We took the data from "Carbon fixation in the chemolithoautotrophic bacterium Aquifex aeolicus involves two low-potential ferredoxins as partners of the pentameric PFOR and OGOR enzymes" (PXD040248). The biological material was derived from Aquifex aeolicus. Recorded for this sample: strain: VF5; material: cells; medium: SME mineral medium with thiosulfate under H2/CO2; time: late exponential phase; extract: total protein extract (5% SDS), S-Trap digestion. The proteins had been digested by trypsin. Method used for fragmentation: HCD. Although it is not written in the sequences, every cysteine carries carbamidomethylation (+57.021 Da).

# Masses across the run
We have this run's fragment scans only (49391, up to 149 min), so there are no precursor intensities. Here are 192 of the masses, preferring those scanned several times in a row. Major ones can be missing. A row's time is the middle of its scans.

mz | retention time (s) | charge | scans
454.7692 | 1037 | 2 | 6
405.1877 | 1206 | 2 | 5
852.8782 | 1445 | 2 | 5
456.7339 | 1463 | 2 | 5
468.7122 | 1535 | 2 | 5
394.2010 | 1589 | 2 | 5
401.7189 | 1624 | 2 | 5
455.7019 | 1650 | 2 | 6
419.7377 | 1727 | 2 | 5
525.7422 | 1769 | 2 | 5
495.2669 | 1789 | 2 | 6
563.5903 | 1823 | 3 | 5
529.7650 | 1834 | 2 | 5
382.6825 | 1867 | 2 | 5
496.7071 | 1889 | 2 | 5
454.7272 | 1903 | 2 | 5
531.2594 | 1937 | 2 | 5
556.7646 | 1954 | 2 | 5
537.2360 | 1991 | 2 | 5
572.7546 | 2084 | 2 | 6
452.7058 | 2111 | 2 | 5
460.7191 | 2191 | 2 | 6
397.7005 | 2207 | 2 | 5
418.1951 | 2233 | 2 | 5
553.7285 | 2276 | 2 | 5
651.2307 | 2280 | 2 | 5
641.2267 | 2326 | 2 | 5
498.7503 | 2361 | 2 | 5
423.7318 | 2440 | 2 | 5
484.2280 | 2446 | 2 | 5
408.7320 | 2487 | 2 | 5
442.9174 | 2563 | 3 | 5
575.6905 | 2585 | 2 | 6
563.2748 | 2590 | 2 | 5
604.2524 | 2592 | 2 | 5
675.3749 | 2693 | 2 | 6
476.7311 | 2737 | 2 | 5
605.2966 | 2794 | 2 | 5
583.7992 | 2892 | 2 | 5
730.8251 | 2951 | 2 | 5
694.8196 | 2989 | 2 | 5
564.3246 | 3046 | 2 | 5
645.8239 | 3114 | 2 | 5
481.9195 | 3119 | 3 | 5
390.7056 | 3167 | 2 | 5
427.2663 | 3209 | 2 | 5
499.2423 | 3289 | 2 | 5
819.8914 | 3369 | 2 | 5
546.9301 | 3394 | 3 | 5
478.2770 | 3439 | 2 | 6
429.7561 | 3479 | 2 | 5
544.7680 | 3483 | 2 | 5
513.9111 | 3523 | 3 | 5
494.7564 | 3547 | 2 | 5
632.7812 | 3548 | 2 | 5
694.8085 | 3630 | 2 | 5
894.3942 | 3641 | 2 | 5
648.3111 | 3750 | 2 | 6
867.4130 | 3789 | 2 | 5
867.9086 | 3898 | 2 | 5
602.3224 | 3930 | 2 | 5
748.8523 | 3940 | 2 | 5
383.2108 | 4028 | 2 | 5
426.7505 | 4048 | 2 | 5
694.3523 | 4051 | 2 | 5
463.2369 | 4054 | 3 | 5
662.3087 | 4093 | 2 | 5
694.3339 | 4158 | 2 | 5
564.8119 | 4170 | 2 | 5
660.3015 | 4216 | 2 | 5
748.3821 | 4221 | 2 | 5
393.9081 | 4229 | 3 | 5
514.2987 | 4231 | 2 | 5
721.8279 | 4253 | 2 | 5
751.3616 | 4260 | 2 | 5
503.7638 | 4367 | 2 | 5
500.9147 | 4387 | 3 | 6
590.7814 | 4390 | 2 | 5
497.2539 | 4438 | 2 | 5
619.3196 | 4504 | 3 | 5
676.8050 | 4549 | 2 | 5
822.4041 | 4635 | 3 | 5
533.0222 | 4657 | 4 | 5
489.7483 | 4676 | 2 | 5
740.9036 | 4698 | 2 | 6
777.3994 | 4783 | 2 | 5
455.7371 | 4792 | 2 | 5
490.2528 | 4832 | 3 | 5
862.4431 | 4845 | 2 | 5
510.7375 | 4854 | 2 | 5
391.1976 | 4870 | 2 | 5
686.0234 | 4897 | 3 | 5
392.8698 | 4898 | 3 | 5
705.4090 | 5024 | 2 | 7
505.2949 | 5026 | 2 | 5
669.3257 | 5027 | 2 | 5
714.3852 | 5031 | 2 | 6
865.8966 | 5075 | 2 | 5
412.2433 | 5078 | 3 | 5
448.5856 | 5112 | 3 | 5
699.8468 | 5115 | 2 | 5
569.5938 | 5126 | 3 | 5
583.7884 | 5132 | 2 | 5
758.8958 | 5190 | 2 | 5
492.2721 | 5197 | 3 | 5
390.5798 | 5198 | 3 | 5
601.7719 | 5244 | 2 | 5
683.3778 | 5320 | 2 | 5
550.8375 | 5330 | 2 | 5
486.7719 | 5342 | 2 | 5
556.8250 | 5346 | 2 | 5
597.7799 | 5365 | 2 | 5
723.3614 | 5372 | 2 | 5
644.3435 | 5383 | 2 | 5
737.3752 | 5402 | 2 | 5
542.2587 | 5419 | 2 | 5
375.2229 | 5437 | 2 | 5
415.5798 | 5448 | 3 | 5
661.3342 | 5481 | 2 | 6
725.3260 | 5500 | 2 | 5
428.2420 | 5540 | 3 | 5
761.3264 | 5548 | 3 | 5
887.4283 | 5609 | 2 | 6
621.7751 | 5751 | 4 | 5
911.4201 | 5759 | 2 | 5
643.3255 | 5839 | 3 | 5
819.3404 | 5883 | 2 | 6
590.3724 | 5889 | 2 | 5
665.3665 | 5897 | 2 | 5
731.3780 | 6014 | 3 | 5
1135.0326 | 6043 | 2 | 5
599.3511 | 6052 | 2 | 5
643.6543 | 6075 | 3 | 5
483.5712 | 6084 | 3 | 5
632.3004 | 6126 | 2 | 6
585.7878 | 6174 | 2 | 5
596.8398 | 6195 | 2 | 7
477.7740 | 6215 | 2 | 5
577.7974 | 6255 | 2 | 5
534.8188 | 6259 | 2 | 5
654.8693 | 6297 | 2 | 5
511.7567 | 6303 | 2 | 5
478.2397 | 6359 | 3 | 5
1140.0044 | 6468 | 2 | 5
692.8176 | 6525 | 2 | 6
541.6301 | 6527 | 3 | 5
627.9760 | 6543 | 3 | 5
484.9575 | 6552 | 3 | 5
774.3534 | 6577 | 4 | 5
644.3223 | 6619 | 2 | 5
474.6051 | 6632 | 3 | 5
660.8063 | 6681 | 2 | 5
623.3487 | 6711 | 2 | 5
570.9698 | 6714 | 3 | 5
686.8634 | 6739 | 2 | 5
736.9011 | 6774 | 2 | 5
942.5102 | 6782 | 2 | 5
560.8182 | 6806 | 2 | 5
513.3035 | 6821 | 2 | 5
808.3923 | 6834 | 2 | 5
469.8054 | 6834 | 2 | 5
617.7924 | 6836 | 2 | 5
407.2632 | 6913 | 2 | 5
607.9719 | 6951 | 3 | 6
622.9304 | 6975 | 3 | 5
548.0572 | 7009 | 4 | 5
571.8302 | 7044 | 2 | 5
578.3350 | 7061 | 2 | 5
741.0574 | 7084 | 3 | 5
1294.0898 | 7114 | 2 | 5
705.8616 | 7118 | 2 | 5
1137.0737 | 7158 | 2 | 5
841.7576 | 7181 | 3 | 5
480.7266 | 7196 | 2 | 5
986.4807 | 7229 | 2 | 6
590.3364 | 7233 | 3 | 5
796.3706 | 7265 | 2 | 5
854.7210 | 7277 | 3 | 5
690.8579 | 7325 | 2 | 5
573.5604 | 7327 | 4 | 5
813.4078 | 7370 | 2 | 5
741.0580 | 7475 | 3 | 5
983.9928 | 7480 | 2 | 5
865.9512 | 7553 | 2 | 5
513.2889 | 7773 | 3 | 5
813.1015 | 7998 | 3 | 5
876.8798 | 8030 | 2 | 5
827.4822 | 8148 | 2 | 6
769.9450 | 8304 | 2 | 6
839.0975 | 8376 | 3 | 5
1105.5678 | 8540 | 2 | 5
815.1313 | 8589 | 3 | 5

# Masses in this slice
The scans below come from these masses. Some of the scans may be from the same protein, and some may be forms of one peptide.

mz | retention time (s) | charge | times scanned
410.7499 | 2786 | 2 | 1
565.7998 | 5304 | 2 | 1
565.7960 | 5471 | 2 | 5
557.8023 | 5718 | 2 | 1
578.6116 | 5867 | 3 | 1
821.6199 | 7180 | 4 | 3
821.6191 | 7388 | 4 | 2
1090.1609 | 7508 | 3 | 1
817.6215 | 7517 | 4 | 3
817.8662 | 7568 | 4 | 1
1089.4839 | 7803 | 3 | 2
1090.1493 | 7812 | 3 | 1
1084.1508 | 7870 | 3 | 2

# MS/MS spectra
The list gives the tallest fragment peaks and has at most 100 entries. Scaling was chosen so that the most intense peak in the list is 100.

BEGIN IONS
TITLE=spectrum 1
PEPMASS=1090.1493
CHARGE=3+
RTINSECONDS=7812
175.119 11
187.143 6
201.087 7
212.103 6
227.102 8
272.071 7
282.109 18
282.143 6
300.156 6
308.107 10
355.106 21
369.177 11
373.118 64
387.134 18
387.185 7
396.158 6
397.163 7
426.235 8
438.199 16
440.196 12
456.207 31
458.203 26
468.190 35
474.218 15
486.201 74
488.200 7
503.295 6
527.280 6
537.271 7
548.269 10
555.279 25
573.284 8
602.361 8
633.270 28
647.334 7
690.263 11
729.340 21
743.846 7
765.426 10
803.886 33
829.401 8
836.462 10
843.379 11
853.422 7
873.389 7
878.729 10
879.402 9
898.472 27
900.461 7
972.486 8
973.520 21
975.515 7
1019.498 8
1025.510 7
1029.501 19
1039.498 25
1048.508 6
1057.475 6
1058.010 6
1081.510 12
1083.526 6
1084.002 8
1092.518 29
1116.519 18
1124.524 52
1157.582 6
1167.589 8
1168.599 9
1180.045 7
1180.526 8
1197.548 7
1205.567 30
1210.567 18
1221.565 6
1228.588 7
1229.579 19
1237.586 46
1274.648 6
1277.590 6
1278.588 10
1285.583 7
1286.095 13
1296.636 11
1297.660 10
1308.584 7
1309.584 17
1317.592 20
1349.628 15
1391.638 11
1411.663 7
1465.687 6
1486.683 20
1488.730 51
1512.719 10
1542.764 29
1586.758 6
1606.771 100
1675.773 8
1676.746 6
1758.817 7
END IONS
Putative peptide: Q(deam)CTLFCPEPNTLMYTDEGHHAYVNTLR
Chance of being right: 0.90
Ion assignments:
m/z 175.119: y1
m/z 272.071: b2-18
m/z 373.118: b3-18
m/z 387.134: internal-CPE
m/z 396.158: internal-MYT
m/z 426.235: internal-PNTL
m/z 438.199: internal-PEPN
m/z 486.201: b4-18
m/z 503.295: y4
m/z 602.361: y5
m/z 633.270: b5-18
m/z 765.426: y6
m/z 829.401: y14-18^2
m/z 836.462: y7
m/z 973.520: y8
m/z 1116.519: y19^2
m/z 1167.589: y10
m/z 1168.599: y10 13C
m/z 1229.579: y21^2
m/z 1296.636: y11
m/z 1309.584: y22^2
m/z 1411.663: y12
m/z 1512.719: y13
m/z 1675.773: y14

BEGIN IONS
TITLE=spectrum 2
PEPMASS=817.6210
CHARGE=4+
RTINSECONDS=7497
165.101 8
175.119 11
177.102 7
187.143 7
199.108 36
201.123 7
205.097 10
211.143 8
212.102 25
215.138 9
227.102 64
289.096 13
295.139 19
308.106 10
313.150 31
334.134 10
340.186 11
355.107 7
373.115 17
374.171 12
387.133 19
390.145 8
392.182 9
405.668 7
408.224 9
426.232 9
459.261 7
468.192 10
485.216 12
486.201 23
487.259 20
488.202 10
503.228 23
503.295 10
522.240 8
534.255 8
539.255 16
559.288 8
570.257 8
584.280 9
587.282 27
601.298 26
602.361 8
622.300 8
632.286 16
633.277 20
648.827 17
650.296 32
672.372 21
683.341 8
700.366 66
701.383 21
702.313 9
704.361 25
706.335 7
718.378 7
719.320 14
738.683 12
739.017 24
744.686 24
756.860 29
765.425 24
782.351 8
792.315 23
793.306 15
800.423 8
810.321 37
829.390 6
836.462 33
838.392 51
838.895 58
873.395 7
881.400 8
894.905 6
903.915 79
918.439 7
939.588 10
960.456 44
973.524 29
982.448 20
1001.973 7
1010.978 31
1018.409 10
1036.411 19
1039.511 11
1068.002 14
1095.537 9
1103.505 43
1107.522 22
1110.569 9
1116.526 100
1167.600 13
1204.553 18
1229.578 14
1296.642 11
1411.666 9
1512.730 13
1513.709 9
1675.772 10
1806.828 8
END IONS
Relative to scan 1, the neutral mass is about 0.97 Da lighter. Shared peaks include scan 1's y8, y10, y11, y12, y13, y14, y19^2 and y21^2.
Putative peptide: QCTLFCPEPNTLMYTDEGHHAYVNTLR
Chance of being right: 0.99
Ion assignments:
m/z 175.119: y1
m/z 187.143: internal-TL-28
m/z 199.108: internal-PE-28
m/z 212.102: internal-PN
m/z 215.138: internal-TL
m/z 227.102: internal-PE
m/z 289.096: b2
m/z 295.139: internal-PNT-18
m/z 308.106: internal-FC
m/z 313.150: internal-PNT
m/z 373.115: b3-17
m/z 387.133: internal-CPE
m/z 390.145: b3
m/z 426.232: internal-PNTL
m/z 485.216: b4-18
m/z 486.201: b4-17
m/z 487.259: y8^2
m/z 503.228: b4
m/z 503.295: y4
m/z 522.240: internal-CTLF
m/z 602.361: y5
m/z 622.300: a5
m/z 632.286: b5-18
m/z 633.277: b5-17
m/z 648.827: y11^2
m/z 650.296: b5
m/z 706.335: y12^2
m/z 744.686: y19^3
m/z 756.860: y13^2
m/z 765.425: y6
m/z 792.315: b6-18
m/z 793.306: b6-17
m/z 810.321: b6
m/z 829.390: y14-18^2
m/z 836.462: y7
m/z 838.392: y14^2
m/z 838.895: y14^2 13C
m/z 873.395: y22^3
m/z 894.905: y15-18^2
m/z 903.915: y15^2
m/z 960.456: y16^2
m/z 973.524: y8
m/z 1001.973: y17-18^2
m/z 1010.978: y17^2
m/z 1018.409: b8-18
m/z 1036.411: b8
m/z 1068.002: y18^2
m/z 1107.522: y19-18^2
m/z 1110.569: y9
m/z 1116.526: y19^2
m/z 1167.600: y10
m/z 1229.578: y21^2
m/z 1296.642: y11
m/z 1411.666: y12
m/z 1512.730: y13
m/z 1675.772: y14
m/z 1806.828: y15

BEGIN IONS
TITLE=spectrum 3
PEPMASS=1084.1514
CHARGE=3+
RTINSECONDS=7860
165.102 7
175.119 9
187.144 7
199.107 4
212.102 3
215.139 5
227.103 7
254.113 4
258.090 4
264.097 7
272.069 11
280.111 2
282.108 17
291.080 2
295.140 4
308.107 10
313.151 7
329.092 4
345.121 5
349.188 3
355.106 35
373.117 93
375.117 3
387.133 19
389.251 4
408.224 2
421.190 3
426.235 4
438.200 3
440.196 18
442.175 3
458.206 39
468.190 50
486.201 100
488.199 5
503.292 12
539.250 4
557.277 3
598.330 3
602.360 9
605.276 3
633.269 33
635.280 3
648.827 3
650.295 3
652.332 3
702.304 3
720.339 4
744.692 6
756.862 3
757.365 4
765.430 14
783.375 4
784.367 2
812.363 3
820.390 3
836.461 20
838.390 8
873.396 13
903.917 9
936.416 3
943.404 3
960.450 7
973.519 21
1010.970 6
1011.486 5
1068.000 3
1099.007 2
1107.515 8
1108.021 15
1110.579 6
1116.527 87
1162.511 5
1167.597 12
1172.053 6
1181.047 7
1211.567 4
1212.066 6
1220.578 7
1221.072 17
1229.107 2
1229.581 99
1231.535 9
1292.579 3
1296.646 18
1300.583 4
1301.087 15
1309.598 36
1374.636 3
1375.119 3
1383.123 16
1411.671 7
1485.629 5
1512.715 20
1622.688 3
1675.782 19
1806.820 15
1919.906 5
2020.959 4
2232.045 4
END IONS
Relative to scan 2, this peptide measures about 17.02 Da lighter. Shared peaks include that scan's y14^2, y15, y15^2, y16^2, y17^2, y18^2, y19^2 and y21^2. Moved by the same mass: scan 2's b2 to 272.069, b3 to 373.117, b4 to 486.201, b5 to 633.269.
Putative peptide: (pyro)-QCTLFCPEPNTLMYTDEGHHAYVNTLR
Chance of being right: 0.99
Ion assignments:
m/z 175.119: y1
m/z 187.144: internal-TL-28
m/z 199.107: internal-PE-28
m/z 212.102: internal-PN
m/z 215.139: internal-TL
m/z 227.103: internal-PE
m/z 258.090: internal-CP
m/z 272.069: b2
m/z 280.111: internal-FC-28
m/z 295.140: internal-PNT-18
m/z 308.107: internal-FC
m/z 313.151: internal-PNT
m/z 345.121: a3
m/z 355.106: b3-18
m/z 373.117: b3
m/z 387.133: internal-CPE
m/z 389.251: y3
m/z 421.190: internal-LFC
m/z 426.235: internal-PNTL
m/z 438.200: internal-PEPN
m/z 458.206: a4
m/z 468.190: b4-18
m/z 486.201: b4
m/z 503.292: y4
m/z 557.277: internal-PNTLM
m/z 602.360: y5
m/z 605.276: a5
m/z 633.269: b5
m/z 648.827: y11^2
m/z 652.332: internal-PEPNTL
m/z 720.339: internal-PNTLMY
m/z 756.862: y13^2
m/z 757.365: y13^2 13C
m/z 765.430: y6
m/z 836.461: y7
m/z 838.390: y14^2
m/z 903.917: y15^2
m/z 960.450: y16^2
m/z 973.519: y8
m/z 1010.970: y17^2
m/z 1068.000: y18^2
m/z 1107.515: y19-18^2
m/z 1108.021: y19-17^2
m/z 1110.579: y9
m/z 1116.527: y19^2
m/z 1167.597: y10
m/z 1172.053: y20-18^2
m/z 1181.047: y20^2
m/z 1220.578: y21-18^2
m/z 1221.072: y21-17^2
m/z 1229.581: y21^2
m/z 1296.646: y11
m/z 1300.583: y22-18^2
m/z 1301.087: y22-17^2
m/z 1309.598: y22^2
m/z 1383.123: y23^2
m/z 1411.671: y12
m/z 1512.715: y13
m/z 1675.782: y14
m/z 1806.820: y15
m/z 1919.906: y16
m/z 2020.959: y17
m/z 2232.045: y19

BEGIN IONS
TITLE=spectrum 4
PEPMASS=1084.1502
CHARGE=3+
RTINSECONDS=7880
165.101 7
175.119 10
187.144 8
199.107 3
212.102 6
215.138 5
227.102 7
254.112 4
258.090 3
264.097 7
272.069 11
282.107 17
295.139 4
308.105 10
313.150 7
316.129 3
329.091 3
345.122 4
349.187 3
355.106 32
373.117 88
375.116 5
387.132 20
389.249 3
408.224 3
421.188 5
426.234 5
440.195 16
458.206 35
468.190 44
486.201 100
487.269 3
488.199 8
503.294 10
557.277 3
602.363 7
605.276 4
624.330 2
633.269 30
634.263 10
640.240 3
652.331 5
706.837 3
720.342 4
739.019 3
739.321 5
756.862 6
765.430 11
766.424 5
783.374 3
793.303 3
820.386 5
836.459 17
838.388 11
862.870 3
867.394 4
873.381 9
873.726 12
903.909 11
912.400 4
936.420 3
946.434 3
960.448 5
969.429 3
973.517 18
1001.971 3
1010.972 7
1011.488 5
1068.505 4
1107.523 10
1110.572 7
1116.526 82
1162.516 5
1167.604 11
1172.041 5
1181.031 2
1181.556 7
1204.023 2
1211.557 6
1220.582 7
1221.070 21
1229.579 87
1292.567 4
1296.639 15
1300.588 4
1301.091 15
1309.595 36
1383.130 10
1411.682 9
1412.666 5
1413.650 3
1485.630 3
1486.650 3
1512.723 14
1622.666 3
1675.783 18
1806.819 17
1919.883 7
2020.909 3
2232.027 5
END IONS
The same precursor as scan 3 and at about the same time. Shared peaks include scan 3's y16^2, y17^2, y19, y19^2, y20^2, y21^2, y22^2 and y23^2.
Putative peptide: (pyro)-QCTLFCPEPNTLMYTDEGHHAYVNTLR
Chance of being right: 0.99
Ion assignments:
m/z 175.119: y1
m/z 187.144: internal-TL-28
m/z 199.107: internal-PE-28
m/z 212.102: internal-PN
m/z 215.138: internal-TL
m/z 227.102: internal-PE
m/z 258.090: internal-CP
m/z 272.069: b2
m/z 295.139: internal-PNT-18
m/z 308.105: internal-FC
m/z 313.150: internal-PNT
m/z 345.122: a3
m/z 355.106: b3-18
m/z 373.117: b3
m/z 387.132: internal-CPE
m/z 389.249: y3
m/z 421.188: internal-LFC
m/z 426.234: internal-PNTL
m/z 458.206: a4
m/z 468.190: b4-18
m/z 486.201: b4
m/z 487.269: y8^2
m/z 503.294: y4
m/z 557.277: internal-PNTLM
m/z 602.363: y5
m/z 605.276: a5
m/z 633.269: b5
m/z 652.331: internal-PEPNTL
m/z 720.342: internal-PNTLMY
m/z 756.862: y13^2
m/z 765.430: y6
m/z 793.303: b6
m/z 836.459: y7
m/z 838.388: y14^2
m/z 903.909: y15^2
m/z 960.448: y16^2
m/z 973.517: y8
m/z 1001.971: y17-18^2
m/z 1010.972: y17^2
m/z 1107.523: y19-18^2
m/z 1110.572: y9
m/z 1116.526: y19^2
m/z 1167.604: y10
m/z 1172.041: y20-18^2
m/z 1181.031: y20^2
m/z 1220.582: y21-18^2
m/z 1221.070: y21-17^2
m/z 1229.579: y21^2
m/z 1296.639: y11
m/z 1300.588: y22-18^2
m/z 1301.091: y22-17^2
m/z 1309.595: y22^2
m/z 1383.130: y23^2
m/z 1411.682: y12
m/z 1512.723: y13
m/z 1675.783: y14
m/z 1806.819: y15
m/z 1919.883: y16
m/z 2232.027: y19

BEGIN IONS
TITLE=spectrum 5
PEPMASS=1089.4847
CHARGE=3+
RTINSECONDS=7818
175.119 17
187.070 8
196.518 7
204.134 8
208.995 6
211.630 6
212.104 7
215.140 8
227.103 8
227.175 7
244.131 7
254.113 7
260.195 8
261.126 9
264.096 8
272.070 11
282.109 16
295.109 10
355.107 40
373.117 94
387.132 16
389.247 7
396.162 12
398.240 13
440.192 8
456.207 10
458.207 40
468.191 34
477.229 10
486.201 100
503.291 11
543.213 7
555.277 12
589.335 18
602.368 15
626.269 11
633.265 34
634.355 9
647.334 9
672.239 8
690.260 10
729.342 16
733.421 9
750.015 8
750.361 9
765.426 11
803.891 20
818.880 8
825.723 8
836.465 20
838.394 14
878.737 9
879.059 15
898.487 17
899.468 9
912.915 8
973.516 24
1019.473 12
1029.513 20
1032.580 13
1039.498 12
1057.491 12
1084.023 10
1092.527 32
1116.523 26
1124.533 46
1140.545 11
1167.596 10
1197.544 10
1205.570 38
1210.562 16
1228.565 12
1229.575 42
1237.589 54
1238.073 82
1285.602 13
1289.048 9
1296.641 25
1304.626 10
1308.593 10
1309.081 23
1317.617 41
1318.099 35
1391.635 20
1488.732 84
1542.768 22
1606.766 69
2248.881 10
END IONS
Relative to scan 3, this peptide measures about 16.00 Da heavier. Shared peaks include that scan's y4, y5, y6, y7, y8, y10, y11 and y14^2. Shifted by that mass, divided by the ion's charge: that scan's y19^2 to 1124.533, y21^2 to 1237.589.
Putative peptide: (pyro)-QCTLFCPEPNTLM(ox)YTDEGHHAYVNTLR
Chance of being right: 0.99
Ion assignments:
m/z 175.119: y1
m/z 272.070: b2
m/z 355.107: b3-18
m/z 373.117: b3
m/z 387.132: internal-CPE
m/z 389.247: y3
m/z 458.207: a4
m/z 468.191: b4-18
m/z 486.201: b4
m/z 503.291: y4
m/z 602.368: y5
m/z 633.265: b5
m/z 765.426: y6
m/z 836.465: y7
m/z 838.394: y14^2
m/z 973.516: y8
m/z 1092.527: y19-64^2
m/z 1124.533: y19^2
m/z 1167.596: y10
m/z 1205.570: y21-64^2
m/z 1228.565: y21-18^2
m/z 1237.589: y21^2
m/z 1296.641: y11
m/z 1308.593: y22-18^2
m/z 1309.081: y22-17^2

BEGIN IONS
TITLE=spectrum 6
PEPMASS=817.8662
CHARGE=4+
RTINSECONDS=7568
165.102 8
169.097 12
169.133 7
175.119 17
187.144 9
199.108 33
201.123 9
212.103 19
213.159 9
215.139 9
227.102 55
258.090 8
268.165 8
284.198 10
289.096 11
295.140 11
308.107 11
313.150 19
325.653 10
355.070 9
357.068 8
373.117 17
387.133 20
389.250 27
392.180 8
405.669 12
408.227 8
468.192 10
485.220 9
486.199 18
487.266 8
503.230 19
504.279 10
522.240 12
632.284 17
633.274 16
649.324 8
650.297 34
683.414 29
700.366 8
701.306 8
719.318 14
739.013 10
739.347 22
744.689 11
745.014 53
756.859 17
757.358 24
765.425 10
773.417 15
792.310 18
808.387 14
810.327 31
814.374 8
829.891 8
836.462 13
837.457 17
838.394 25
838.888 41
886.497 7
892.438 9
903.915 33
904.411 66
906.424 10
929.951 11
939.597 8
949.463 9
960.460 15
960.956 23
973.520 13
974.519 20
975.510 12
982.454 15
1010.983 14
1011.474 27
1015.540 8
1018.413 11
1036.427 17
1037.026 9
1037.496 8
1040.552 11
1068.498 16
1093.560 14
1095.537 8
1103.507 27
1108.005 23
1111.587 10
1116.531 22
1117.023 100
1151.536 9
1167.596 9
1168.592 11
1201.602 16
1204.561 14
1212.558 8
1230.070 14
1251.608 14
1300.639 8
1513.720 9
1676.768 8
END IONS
Relative to scan 2, this peptide measures about 0.98 Da heavier. Recurring here: that scan's b2, b4, b5, b6, b8 and y1. Moved by the same mass, divided by the ion's charge: that scan's y4 to 504.279, y7 to 837.457, y8 to 974.519, y10 to 1168.592, y11^2 to 649.324.
Putative peptide: QCTLFCPEPNTLMYTDEGHHAYVN(deam)TLR
Chance of being right: 0.50
Ion assignments:
m/z 175.119: y1
m/z 187.144: internal-TL-28
m/z 199.108: internal-PE-28
m/z 212.103: internal-PN
m/z 215.139: internal-TL
m/z 227.102: internal-PE
m/z 258.090: internal-CP
m/z 289.096: b2
m/z 295.140: internal-PNT-18
m/z 308.107: internal-FC
m/z 313.150: internal-PNT
m/z 373.117: b3-17
m/z 387.133: internal-CPE
m/z 389.250: y3
m/z 485.220: b4-18
m/z 486.199: b4-17
m/z 503.230: b4
m/z 504.279: y4
m/z 522.240: internal-CTLF
m/z 632.284: b5-18
m/z 633.274: b5-17
m/z 649.324: y11^2
m/z 650.297: b5
m/z 745.014: y19^3
m/z 757.358: y13^2
m/z 792.310: b6-18
m/z 810.327: b6
m/z 829.891: y14-18^2
m/z 837.457: y7
m/z 838.888: y14^2
m/z 904.411: y15^2
m/z 960.460: y24^3
m/z 960.956: y16^2
m/z 974.519: y8
m/z 1011.474: y17^2
m/z 1018.413: b8-18
m/z 1036.427: b8
m/z 1068.498: y18^2
m/z 1093.560: y9-18
m/z 1108.005: y19-18^2
m/z 1117.023: y19^2
m/z 1168.592: y10
m/z 1230.070: y21^2
m/z 1513.720: y13
m/z 1676.768: y14

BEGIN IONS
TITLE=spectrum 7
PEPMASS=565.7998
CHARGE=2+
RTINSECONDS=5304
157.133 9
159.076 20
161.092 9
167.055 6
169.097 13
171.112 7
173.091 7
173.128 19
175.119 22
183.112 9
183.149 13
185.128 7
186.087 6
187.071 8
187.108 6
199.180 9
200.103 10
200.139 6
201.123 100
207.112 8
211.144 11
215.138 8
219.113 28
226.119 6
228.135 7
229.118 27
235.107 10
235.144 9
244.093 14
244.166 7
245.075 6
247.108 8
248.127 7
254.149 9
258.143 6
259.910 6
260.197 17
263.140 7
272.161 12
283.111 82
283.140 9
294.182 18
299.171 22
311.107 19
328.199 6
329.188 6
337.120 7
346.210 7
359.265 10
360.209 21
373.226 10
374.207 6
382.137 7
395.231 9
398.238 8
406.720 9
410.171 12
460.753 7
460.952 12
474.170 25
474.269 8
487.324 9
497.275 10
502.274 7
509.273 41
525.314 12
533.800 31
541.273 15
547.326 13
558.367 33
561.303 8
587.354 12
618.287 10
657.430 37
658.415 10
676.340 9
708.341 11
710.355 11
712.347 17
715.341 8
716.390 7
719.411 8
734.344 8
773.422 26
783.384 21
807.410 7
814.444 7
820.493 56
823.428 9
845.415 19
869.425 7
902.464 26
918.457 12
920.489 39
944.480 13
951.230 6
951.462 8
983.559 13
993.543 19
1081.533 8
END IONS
Putative peptide: M(ox)YYVAQVIK
Chance of being right: 0.99
Ion assignments:
m/z 244.166: y4^2
m/z 247.108: b2-64
m/z 260.197: y2
m/z 283.111: a2
m/z 299.171: internal-VAQ
m/z 311.107: b2
m/z 359.265: y3
m/z 398.238: internal-VAQV
m/z 410.171: b3-64
m/z 474.170: b3
m/z 487.324: y4
m/z 533.800: precursor-64^2
m/z 558.367: y5
m/z 657.430: y6
m/z 708.341: b6-64
m/z 807.410: b7-64
m/z 820.493: y7
m/z 920.489: b8-64
m/z 983.559: y8

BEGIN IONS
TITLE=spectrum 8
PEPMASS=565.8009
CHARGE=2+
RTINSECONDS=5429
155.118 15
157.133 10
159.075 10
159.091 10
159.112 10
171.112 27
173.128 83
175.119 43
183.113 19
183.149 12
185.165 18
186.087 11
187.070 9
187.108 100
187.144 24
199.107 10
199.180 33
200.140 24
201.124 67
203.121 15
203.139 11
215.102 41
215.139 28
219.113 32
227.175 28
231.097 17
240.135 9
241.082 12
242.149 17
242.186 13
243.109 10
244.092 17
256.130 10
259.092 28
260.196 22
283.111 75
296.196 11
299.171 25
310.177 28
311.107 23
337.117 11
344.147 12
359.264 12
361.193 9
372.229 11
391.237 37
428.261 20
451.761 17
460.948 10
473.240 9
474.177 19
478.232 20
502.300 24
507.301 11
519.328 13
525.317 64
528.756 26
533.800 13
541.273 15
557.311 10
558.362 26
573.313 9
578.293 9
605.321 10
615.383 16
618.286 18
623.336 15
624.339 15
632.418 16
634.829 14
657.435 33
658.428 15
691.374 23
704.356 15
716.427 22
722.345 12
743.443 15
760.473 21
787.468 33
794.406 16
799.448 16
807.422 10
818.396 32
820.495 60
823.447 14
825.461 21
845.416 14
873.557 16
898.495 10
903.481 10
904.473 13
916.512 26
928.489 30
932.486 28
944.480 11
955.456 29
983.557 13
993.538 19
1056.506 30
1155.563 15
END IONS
The same precursor as scan 7, but 2 min later. Shared peaks include that scan's b2, b3, y2, y3, y5, y6, y7 and y8.
Putative peptide: M(ox)YYVAQVIK
Chance of being right: 0.90
Ion assignments:
m/z 242.186: y2-18
m/z 260.196: y2
m/z 283.111: a2
m/z 311.107: b2
m/z 359.264: y3
m/z 474.177: b3
m/z 533.800: precursor-64^2
m/z 558.362: y5
m/z 657.435: y6
m/z 820.495: y7
m/z 983.557: y8

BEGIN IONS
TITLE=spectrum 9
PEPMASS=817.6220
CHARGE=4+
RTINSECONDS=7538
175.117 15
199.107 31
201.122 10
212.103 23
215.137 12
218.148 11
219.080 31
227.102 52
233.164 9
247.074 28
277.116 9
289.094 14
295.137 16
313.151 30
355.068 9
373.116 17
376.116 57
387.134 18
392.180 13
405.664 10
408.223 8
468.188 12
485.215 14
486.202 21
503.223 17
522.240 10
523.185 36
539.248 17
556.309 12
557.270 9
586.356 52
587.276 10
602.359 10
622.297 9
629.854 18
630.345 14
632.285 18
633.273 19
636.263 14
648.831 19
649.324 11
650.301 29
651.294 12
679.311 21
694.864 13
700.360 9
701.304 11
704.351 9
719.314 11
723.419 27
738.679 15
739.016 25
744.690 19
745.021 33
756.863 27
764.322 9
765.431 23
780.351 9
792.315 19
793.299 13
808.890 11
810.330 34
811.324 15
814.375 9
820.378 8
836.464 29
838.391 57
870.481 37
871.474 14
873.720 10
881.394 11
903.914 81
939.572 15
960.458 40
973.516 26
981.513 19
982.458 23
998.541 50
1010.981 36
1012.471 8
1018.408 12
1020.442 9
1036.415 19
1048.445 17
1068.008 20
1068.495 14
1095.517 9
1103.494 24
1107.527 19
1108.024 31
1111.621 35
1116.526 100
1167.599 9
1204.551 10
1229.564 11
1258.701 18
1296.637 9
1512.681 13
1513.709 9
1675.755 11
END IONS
The same precursor as scan 2. Recurring here: that scan's y14^2, y15^2, y16^2, y17^2, y18^2, y19^2, y19^3 and y21^2.
Putative peptide: QCTLFCPEPNTLMYTDEGHHAYVNTLR
Chance of being right: 0.99
Ion assignments:
m/z 175.117: y1
m/z 199.107: internal-PE-28
m/z 212.103: internal-PN
m/z 215.137: internal-TL
m/z 227.102: internal-PE
m/z 289.094: b2
m/z 295.137: internal-PNT-18
m/z 313.151: internal-PNT
m/z 373.116: b3-17
m/z 387.134: internal-CPE
m/z 485.215: b4-18
m/z 486.202: b4-17
m/z 503.223: b4
m/z 522.240: internal-CTLF
m/z 539.248: internal-PEPNT
m/z 557.270: internal-PNTLM
m/z 602.359: y5
m/z 622.297: a5
m/z 632.285: b5-18
m/z 633.273: b5-17
m/z 648.831: y11^2
m/z 650.301: b5
m/z 744.690: y19^3
m/z 745.021: y19^3 13C
m/z 756.863: y13^2
m/z 765.431: y6
m/z 792.315: b6-18
m/z 793.299: b6-17
m/z 810.330: b6
m/z 836.464: y7
m/z 838.391: y14^2
m/z 903.914: y15^2
m/z 960.458: y16^2
m/z 973.516: y8
m/z 1010.981: y17^2
m/z 1018.408: b8-18
m/z 1036.415: b8
m/z 1068.008: y18^2
m/z 1107.527: y19-18^2
m/z 1108.024: y19-17^2
m/z 1116.526: y19^2
m/z 1167.599: y10
m/z 1229.564: y21^2
m/z 1296.637: y11
m/z 1675.755: y14

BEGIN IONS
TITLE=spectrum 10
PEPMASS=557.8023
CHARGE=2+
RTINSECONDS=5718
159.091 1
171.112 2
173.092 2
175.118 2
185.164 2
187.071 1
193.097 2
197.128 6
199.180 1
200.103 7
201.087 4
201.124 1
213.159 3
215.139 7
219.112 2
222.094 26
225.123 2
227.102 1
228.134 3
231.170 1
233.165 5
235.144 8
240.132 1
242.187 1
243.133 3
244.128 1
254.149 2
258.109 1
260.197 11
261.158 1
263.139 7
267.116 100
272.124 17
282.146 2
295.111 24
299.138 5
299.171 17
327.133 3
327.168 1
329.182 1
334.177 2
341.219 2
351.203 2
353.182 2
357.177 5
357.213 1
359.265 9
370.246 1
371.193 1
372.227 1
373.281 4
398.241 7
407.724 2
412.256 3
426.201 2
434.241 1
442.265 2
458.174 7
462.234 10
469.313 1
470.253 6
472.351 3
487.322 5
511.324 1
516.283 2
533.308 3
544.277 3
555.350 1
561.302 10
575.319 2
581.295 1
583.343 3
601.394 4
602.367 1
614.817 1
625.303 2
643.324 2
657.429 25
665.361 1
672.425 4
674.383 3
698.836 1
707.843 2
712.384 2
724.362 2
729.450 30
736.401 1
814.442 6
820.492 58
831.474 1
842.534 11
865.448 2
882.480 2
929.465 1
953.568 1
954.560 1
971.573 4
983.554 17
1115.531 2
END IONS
Compared with scan 7, this peptide measures about 16.00 Da lighter. The peaks in common include scan 7's y2, y3, y4, y6, y7 and y8. Moved by the same mass: that scan's b2 to 295.111, b3 to 458.174.
Putative peptide: MYYVAQVIK
Chance of being right: 0.99
Ion assignments:
m/z 171.112: internal-VA
m/z 185.164: internal-VI-28
m/z 200.103: internal-AQ
m/z 213.159: internal-VI
m/z 228.134: internal-QV
m/z 235.144: internal-YV-28
m/z 242.187: y2-18
m/z 260.197: y2
m/z 263.139: internal-YV
m/z 267.116: a2
m/z 295.111: b2
m/z 299.138: internal-YY-28
m/z 299.171: internal-VAQ
m/z 327.133: internal-YY
m/z 334.177: internal-YVA
m/z 341.219: internal-QVI
m/z 359.265: y3
m/z 398.241: internal-VAQV
m/z 412.256: internal-AQVI
m/z 426.201: internal-YYV
m/z 458.174: b3
m/z 462.234: internal-YVAQ
m/z 469.313: y4-18
m/z 487.322: y4
m/z 657.429: y6
m/z 820.492: y7
m/z 983.554: y8
Another precursor seems to contribute: AAEIGAEVLIK, charge 2, m/z 557.33; its peaks: b3 272.124, y3 373.281, y4 472.351, y5 601.394, y6 672.425, y7 729.450, y8 842.534, y9 971.573

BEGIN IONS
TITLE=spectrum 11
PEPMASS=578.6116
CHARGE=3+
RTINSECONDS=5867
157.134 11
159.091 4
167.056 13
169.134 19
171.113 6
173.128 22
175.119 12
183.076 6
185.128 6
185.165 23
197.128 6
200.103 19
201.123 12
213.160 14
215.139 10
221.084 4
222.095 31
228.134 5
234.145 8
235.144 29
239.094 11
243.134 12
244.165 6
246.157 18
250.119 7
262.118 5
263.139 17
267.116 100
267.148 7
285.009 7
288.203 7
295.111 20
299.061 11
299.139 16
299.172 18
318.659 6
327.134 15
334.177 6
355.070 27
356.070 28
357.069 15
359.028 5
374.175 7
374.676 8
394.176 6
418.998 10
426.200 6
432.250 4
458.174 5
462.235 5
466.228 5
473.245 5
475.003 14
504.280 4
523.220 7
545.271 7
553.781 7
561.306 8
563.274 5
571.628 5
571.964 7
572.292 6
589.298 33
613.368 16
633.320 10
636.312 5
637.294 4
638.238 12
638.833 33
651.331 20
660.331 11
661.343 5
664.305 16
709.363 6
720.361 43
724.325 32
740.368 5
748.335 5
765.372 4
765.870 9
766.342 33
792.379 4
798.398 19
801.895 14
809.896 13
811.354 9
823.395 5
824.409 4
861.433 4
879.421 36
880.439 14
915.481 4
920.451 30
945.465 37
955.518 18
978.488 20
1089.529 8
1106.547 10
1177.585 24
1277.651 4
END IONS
Compared with scan 10, the neutral mass is about 619.22 Da heavier. The peaks in common include scan 10's b2 and b3. Moved by the same mass: that scan's y2 to 879.421 (y7 here), y3 to 978.488 (y8 here), y4 to 1106.547 (y9 here).
Putative peptide: MYYVAQVIKDECSK
Chance of being right: 0.99
Ion assignments:
m/z 234.145: y2
m/z 267.116: a2
m/z 295.111: b2
m/z 299.172: internal-VAQ
m/z 334.177: internal-YVA
m/z 394.176: y3
m/z 426.200: internal-YYV
m/z 458.174: b3
m/z 462.235: internal-YVAQ
m/z 523.220: y4
m/z 545.271: y9-17^2
m/z 553.781: y9^2
m/z 589.298: y10^2
m/z 638.238: y5
m/z 638.833: y11^2
m/z 720.361: y12^2
m/z 748.335: y6-18
m/z 766.342: y6
m/z 801.895: y13^2
m/z 879.421: y7
m/z 978.488: y8
m/z 1089.529: y9-17
m/z 1106.547: y9
m/z 1177.585: y10

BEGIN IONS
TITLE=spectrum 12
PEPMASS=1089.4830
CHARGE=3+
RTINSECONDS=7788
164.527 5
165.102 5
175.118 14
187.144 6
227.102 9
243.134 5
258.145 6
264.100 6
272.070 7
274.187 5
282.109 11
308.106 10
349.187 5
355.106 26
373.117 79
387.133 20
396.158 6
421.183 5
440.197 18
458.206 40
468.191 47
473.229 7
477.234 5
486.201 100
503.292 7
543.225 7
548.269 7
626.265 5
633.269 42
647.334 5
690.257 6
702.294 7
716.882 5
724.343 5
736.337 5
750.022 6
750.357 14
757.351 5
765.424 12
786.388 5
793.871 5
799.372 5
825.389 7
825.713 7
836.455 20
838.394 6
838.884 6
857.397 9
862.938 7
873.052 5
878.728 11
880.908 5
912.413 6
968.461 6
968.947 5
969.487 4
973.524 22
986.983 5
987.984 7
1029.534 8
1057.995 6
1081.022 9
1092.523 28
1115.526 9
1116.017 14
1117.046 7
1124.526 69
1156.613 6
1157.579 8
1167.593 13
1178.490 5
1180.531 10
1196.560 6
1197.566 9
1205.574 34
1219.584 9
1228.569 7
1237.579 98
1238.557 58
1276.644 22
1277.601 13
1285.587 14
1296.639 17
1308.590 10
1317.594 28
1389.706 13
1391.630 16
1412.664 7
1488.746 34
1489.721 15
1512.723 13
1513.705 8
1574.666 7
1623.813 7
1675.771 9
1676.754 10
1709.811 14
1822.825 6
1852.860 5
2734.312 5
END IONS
The same precursor as scan 5. Shared peaks include scan 5's y6, y7, y8, y10, y11, y14^2, y19^2 and y21^2.
Putative peptide: (pyro)-QCTLFCPEPNTLM(ox)YTDEGHHAYVNTLR
Chance of being right: 0.99
Ion assignments:
m/z 175.118: y1
m/z 227.102: internal-PE
m/z 272.070: b2
m/z 308.106: internal-FC
m/z 355.106: b3-18
m/z 373.117: b3
m/z 387.133: internal-CPE
m/z 458.206: a4
m/z 468.191: b4-18
m/z 486.201: b4
m/z 503.292: y4
m/z 633.269: b5
m/z 736.337: internal-PNTLM(ox)Y
m/z 765.424: y6
m/z 836.455: y7
m/z 838.394: y14^2
m/z 968.461: y16^2
m/z 973.524: y8
m/z 1092.523: y19-64^2
m/z 1115.526: y19-18^2
m/z 1116.017: y19-17^2
m/z 1124.526: y19^2
m/z 1167.593: y10
m/z 1180.531: y20-17^2
m/z 1205.574: y21-64^2
m/z 1228.569: y21-18^2
m/z 1237.579: y21^2
m/z 1285.587: y22-64^2
m/z 1296.639: y11
m/z 1308.590: y22-18^2
m/z 1317.594: y22^2
m/z 1512.723: y13
m/z 1675.771: y14
m/z 1822.825: y15

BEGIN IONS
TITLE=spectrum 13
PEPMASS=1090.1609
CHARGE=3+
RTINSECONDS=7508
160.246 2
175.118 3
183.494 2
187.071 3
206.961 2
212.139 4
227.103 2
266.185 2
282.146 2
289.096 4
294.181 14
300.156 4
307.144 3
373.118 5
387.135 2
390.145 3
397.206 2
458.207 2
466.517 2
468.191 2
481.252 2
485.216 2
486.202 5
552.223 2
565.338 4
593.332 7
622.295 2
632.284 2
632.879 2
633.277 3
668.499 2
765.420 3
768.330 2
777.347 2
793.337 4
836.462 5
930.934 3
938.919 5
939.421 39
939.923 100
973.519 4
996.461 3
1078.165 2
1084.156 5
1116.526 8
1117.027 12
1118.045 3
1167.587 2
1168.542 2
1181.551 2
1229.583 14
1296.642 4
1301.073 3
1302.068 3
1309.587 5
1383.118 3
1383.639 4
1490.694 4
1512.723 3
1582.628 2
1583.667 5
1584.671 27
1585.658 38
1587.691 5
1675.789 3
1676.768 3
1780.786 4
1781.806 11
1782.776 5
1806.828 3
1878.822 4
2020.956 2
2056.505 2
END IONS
Putative peptide: QCTLFCPEPNTLMYTDEGHHAYVNTLR via the M+1 peak
Chance of being right: 0.99
Ion assignments:
m/z 175.118: y1
m/z 289.096: b2
m/z 373.118: b3-17
m/z 387.135: internal-CPE
m/z 390.145: b3
m/z 485.216: b4-18
m/z 486.202: b4-17
m/z 632.284: b5-18
m/z 633.277: b5-17
m/z 765.420: y6
m/z 836.462: y7
m/z 973.519: y8
m/z 1084.156: precursor-17^3
m/z 1116.526: y19^2
m/z 1117.027: y19^2 13C
m/z 1167.587: y10
m/z 1229.583: y21^2
m/z 1296.642: y11
m/z 1301.073: y22-17^2
m/z 1309.587: y22^2
m/z 1383.118: b23^2
m/z 1512.723: y13
m/z 1675.789: y14
m/z 1806.828: y15
m/z 2020.956: y17

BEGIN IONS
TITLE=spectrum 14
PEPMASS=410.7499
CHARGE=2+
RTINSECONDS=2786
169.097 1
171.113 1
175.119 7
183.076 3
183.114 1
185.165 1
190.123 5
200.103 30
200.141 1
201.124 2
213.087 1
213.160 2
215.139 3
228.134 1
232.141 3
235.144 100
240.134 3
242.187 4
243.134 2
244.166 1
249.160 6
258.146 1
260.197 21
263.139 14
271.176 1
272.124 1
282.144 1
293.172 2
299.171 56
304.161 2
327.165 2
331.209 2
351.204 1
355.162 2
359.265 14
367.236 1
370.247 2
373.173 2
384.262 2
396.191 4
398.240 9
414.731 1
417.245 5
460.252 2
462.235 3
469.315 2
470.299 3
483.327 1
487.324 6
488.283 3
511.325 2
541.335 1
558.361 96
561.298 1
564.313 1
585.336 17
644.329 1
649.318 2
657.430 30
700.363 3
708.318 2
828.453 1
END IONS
Relative to scan 10, this peptide measures about 294.10 Da lighter. The peaks in common include scan 10's y2, y3, y4 and y6.
Putative peptide: YVAQVIK
Chance of being right: 0.98
Ion assignments:
m/z 171.113: internal-VA
m/z 185.165: internal-VI-28
m/z 200.103: internal-AQ
m/z 200.141: internal-QV-28
m/z 213.160: internal-VI
m/z 228.134: internal-QV
m/z 235.144: a2
m/z 242.187: y2-18
m/z 244.166: y4^2
m/z 260.197: y2
m/z 263.139: b2
m/z 299.171: internal-VAQ
m/z 359.265: y3
m/z 398.240: internal-VAQV
m/z 462.235: b4
m/z 469.315: y4-18
m/z 470.299: y4-17
m/z 487.324: y4
m/z 541.335: y5-17
m/z 558.361: y5
m/z 561.298: b5
m/z 657.430: y6

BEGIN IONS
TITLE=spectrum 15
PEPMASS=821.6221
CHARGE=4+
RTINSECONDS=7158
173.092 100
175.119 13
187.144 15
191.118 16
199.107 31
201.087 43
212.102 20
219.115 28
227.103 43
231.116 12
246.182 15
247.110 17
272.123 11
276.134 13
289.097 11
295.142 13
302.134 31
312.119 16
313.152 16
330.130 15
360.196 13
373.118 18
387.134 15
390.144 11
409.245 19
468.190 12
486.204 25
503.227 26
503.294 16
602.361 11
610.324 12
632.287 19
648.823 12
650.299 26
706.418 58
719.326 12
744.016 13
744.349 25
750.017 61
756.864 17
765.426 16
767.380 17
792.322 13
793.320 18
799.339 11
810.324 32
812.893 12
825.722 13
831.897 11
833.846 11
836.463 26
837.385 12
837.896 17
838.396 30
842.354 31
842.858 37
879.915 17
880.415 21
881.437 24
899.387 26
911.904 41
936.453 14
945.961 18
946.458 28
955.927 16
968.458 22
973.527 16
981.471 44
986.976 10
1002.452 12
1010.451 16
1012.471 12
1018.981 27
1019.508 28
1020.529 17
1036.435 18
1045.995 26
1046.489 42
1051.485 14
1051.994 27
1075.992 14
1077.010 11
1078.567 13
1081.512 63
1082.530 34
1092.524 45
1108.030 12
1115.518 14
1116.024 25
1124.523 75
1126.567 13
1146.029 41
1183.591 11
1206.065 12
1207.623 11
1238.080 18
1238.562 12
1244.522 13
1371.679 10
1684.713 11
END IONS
Compared with scan 9, this peptide measures about 16.00 Da heavier. The peaks in common include that scan's y1, y5, y6, y7, y8, y11^2, y13^2 and y14^2. Shifted by that mass, divided by the ion's charge: scan 9's y15^2 to 911.904, y16^2 to 968.458, y17^2 to 1018.981, y18^2 to 1075.992, y19^2 to 1124.523.
Putative peptide: QCTLFCPEPNTLM(ox)YTDEGHHAYVNTLR
Chance of being right: 0.99
Ion assignments:
m/z 175.119: y1
m/z 289.097: b2
m/z 295.142: internal-PNT-18
m/z 313.152: internal-PNT
m/z 373.118: b3-17
m/z 387.134: internal-CPE
m/z 390.144: b3
m/z 486.204: b4-17
m/z 503.227: b4
m/z 503.294: y4
m/z 602.361: y5
m/z 632.287: b5-18
m/z 648.823: y11^2
m/z 650.299: b5
m/z 750.017: y19^3
m/z 756.864: y13^2
m/z 765.426: y6
m/z 792.322: b6-18
m/z 810.324: b6
m/z 836.463: y7
m/z 838.396: y14^2
m/z 879.915: y15-64^2
m/z 880.415: y15-64^2 13C
m/z 911.904: y15^2
m/z 936.453: y16-64^2
m/z 968.458: y16^2
m/z 973.527: y8
m/z 986.976: y17-64^2
m/z 1010.451: y17-17^2
m/z 1018.981: y17^2
m/z 1036.435: b8
m/z 1075.992: y18^2
m/z 1092.524: y19-64^2
m/z 1115.518: y19-18^2
m/z 1116.024: y19-17^2
m/z 1124.523: y19^2
Another precursor seems to contribute: TAEAEAEVEYYEKEDPSIYVK, charge 3, m/z 821.72; its peaks: b2 173.092, y2 246.182, b3 302.134, y3 409.245, y6 706.418, y10 1207.623

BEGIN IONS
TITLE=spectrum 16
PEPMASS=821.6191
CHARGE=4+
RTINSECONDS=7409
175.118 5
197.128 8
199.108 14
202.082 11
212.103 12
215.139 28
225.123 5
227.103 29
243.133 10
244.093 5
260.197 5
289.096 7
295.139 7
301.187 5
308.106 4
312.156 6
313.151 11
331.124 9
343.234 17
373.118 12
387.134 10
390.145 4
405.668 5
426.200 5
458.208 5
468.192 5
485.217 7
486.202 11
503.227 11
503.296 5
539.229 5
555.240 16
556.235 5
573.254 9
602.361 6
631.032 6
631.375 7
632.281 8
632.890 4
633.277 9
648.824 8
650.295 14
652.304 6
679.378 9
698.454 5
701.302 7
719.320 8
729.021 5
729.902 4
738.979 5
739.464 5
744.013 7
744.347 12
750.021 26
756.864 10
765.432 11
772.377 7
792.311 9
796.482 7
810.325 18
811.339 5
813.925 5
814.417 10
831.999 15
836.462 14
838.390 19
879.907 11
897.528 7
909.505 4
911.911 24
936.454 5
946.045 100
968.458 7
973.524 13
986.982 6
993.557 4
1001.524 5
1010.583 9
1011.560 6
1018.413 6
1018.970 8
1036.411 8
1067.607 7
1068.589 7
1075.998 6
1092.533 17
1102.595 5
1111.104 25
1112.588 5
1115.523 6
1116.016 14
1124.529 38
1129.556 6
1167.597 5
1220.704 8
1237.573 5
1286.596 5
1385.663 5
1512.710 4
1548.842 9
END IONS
The same precursor as scan 15, but 4 min later. The peaks in common include that scan's y13^2, y14^2, y15^2, y16^2, y17^2, y18^2, y19^2 and y19^3.
Putative peptide: QCTLFCPEPNTLM(ox)YTDEGHHAYVNTLR
Chance of being right: 0.99
Ion assignments:
m/z 175.118: y1
m/z 289.096: b2
m/z 295.139: internal-PNT-18
m/z 313.151: internal-PNT
m/z 373.118: b3-17
m/z 387.134: internal-CPE
m/z 390.145: b3
m/z 485.217: b4-18
m/z 486.202: b4-17
m/z 503.227: b4
m/z 503.296: y4
m/z 602.361: y5
m/z 632.281: b5-18
m/z 633.277: b5-17
m/z 648.824: y11^2
m/z 650.295: b5
m/z 750.021: y19^3
m/z 756.864: y13^2
m/z 765.432: y6
m/z 792.311: b6-18
m/z 810.325: b6
m/z 836.462: y7
m/z 838.390: y14^2
m/z 879.907: y15-64^2
m/z 911.911: y15^2
m/z 936.454: y16-64^2
m/z 968.458: y16^2
m/z 973.524: y8
m/z 986.982: y17-64^2
m/z 1018.413: b8-18
m/z 1018.970: y17^2
m/z 1036.411: b8
m/z 1075.998: y18^2
m/z 1092.533: y19-64^2
m/z 1115.523: y19-18^2
m/z 1116.016: y19-17^2
m/z 1124.529: y19^2
m/z 1167.597: y10
m/z 1237.573: y21^2
m/z 1512.710: y13

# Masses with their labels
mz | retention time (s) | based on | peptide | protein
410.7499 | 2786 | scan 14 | YVAQVIK | forD1
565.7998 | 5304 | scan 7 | M(ox)YYVAQVIK | forD1
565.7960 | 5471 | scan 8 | M(ox)YYVAQVIK | forD1
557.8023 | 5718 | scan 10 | MYYVAQVIK | forD1
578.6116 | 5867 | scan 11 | MYYVAQVIKDECSK | forD1
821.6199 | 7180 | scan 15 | QCTLFCPEPNTLM(ox)YTDEGHHAYVNTLR | forD1
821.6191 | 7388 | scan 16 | QCTLFCPEPNTLM(ox)YTDEGHHAYVNTLR | forD1
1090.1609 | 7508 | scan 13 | QCTLFCPEPNTLMYTDEGHHAYVNTLR via the M+1 peak | forD1
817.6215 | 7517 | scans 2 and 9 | QCTLFCPEPNTLMYTDEGHHAYVNTLR | forD1
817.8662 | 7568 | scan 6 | QCTLFCPEPNTLMYTDEGHHAYVN(deam)TLR (uncertain) | forD1, if the peptide is right
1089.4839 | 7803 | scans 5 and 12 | (pyro)-QCTLFCPEPNTLM(ox)YTDEGHHAYVNTLR | forD1
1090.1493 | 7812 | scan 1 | Q(deam)CTLFCPEPNTLMYTDEGHHAYVNTLR | forD1
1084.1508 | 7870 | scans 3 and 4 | (pyro)-QCTLFCPEPNTLMYTDEGHHAYVNTLR | forD1

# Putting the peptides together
- Scans 1, 2, 3, 4, 5, 7, 8, 9, 10, 11, 12, 13, 14, 15 and 16: 4 peptides of Ferredoxin oxidoreductase 1 subunit ForD (forD1, O67251). These scans cover residues 1-14 and 19-45 of its 79 residues. Scan 6 may belong here too.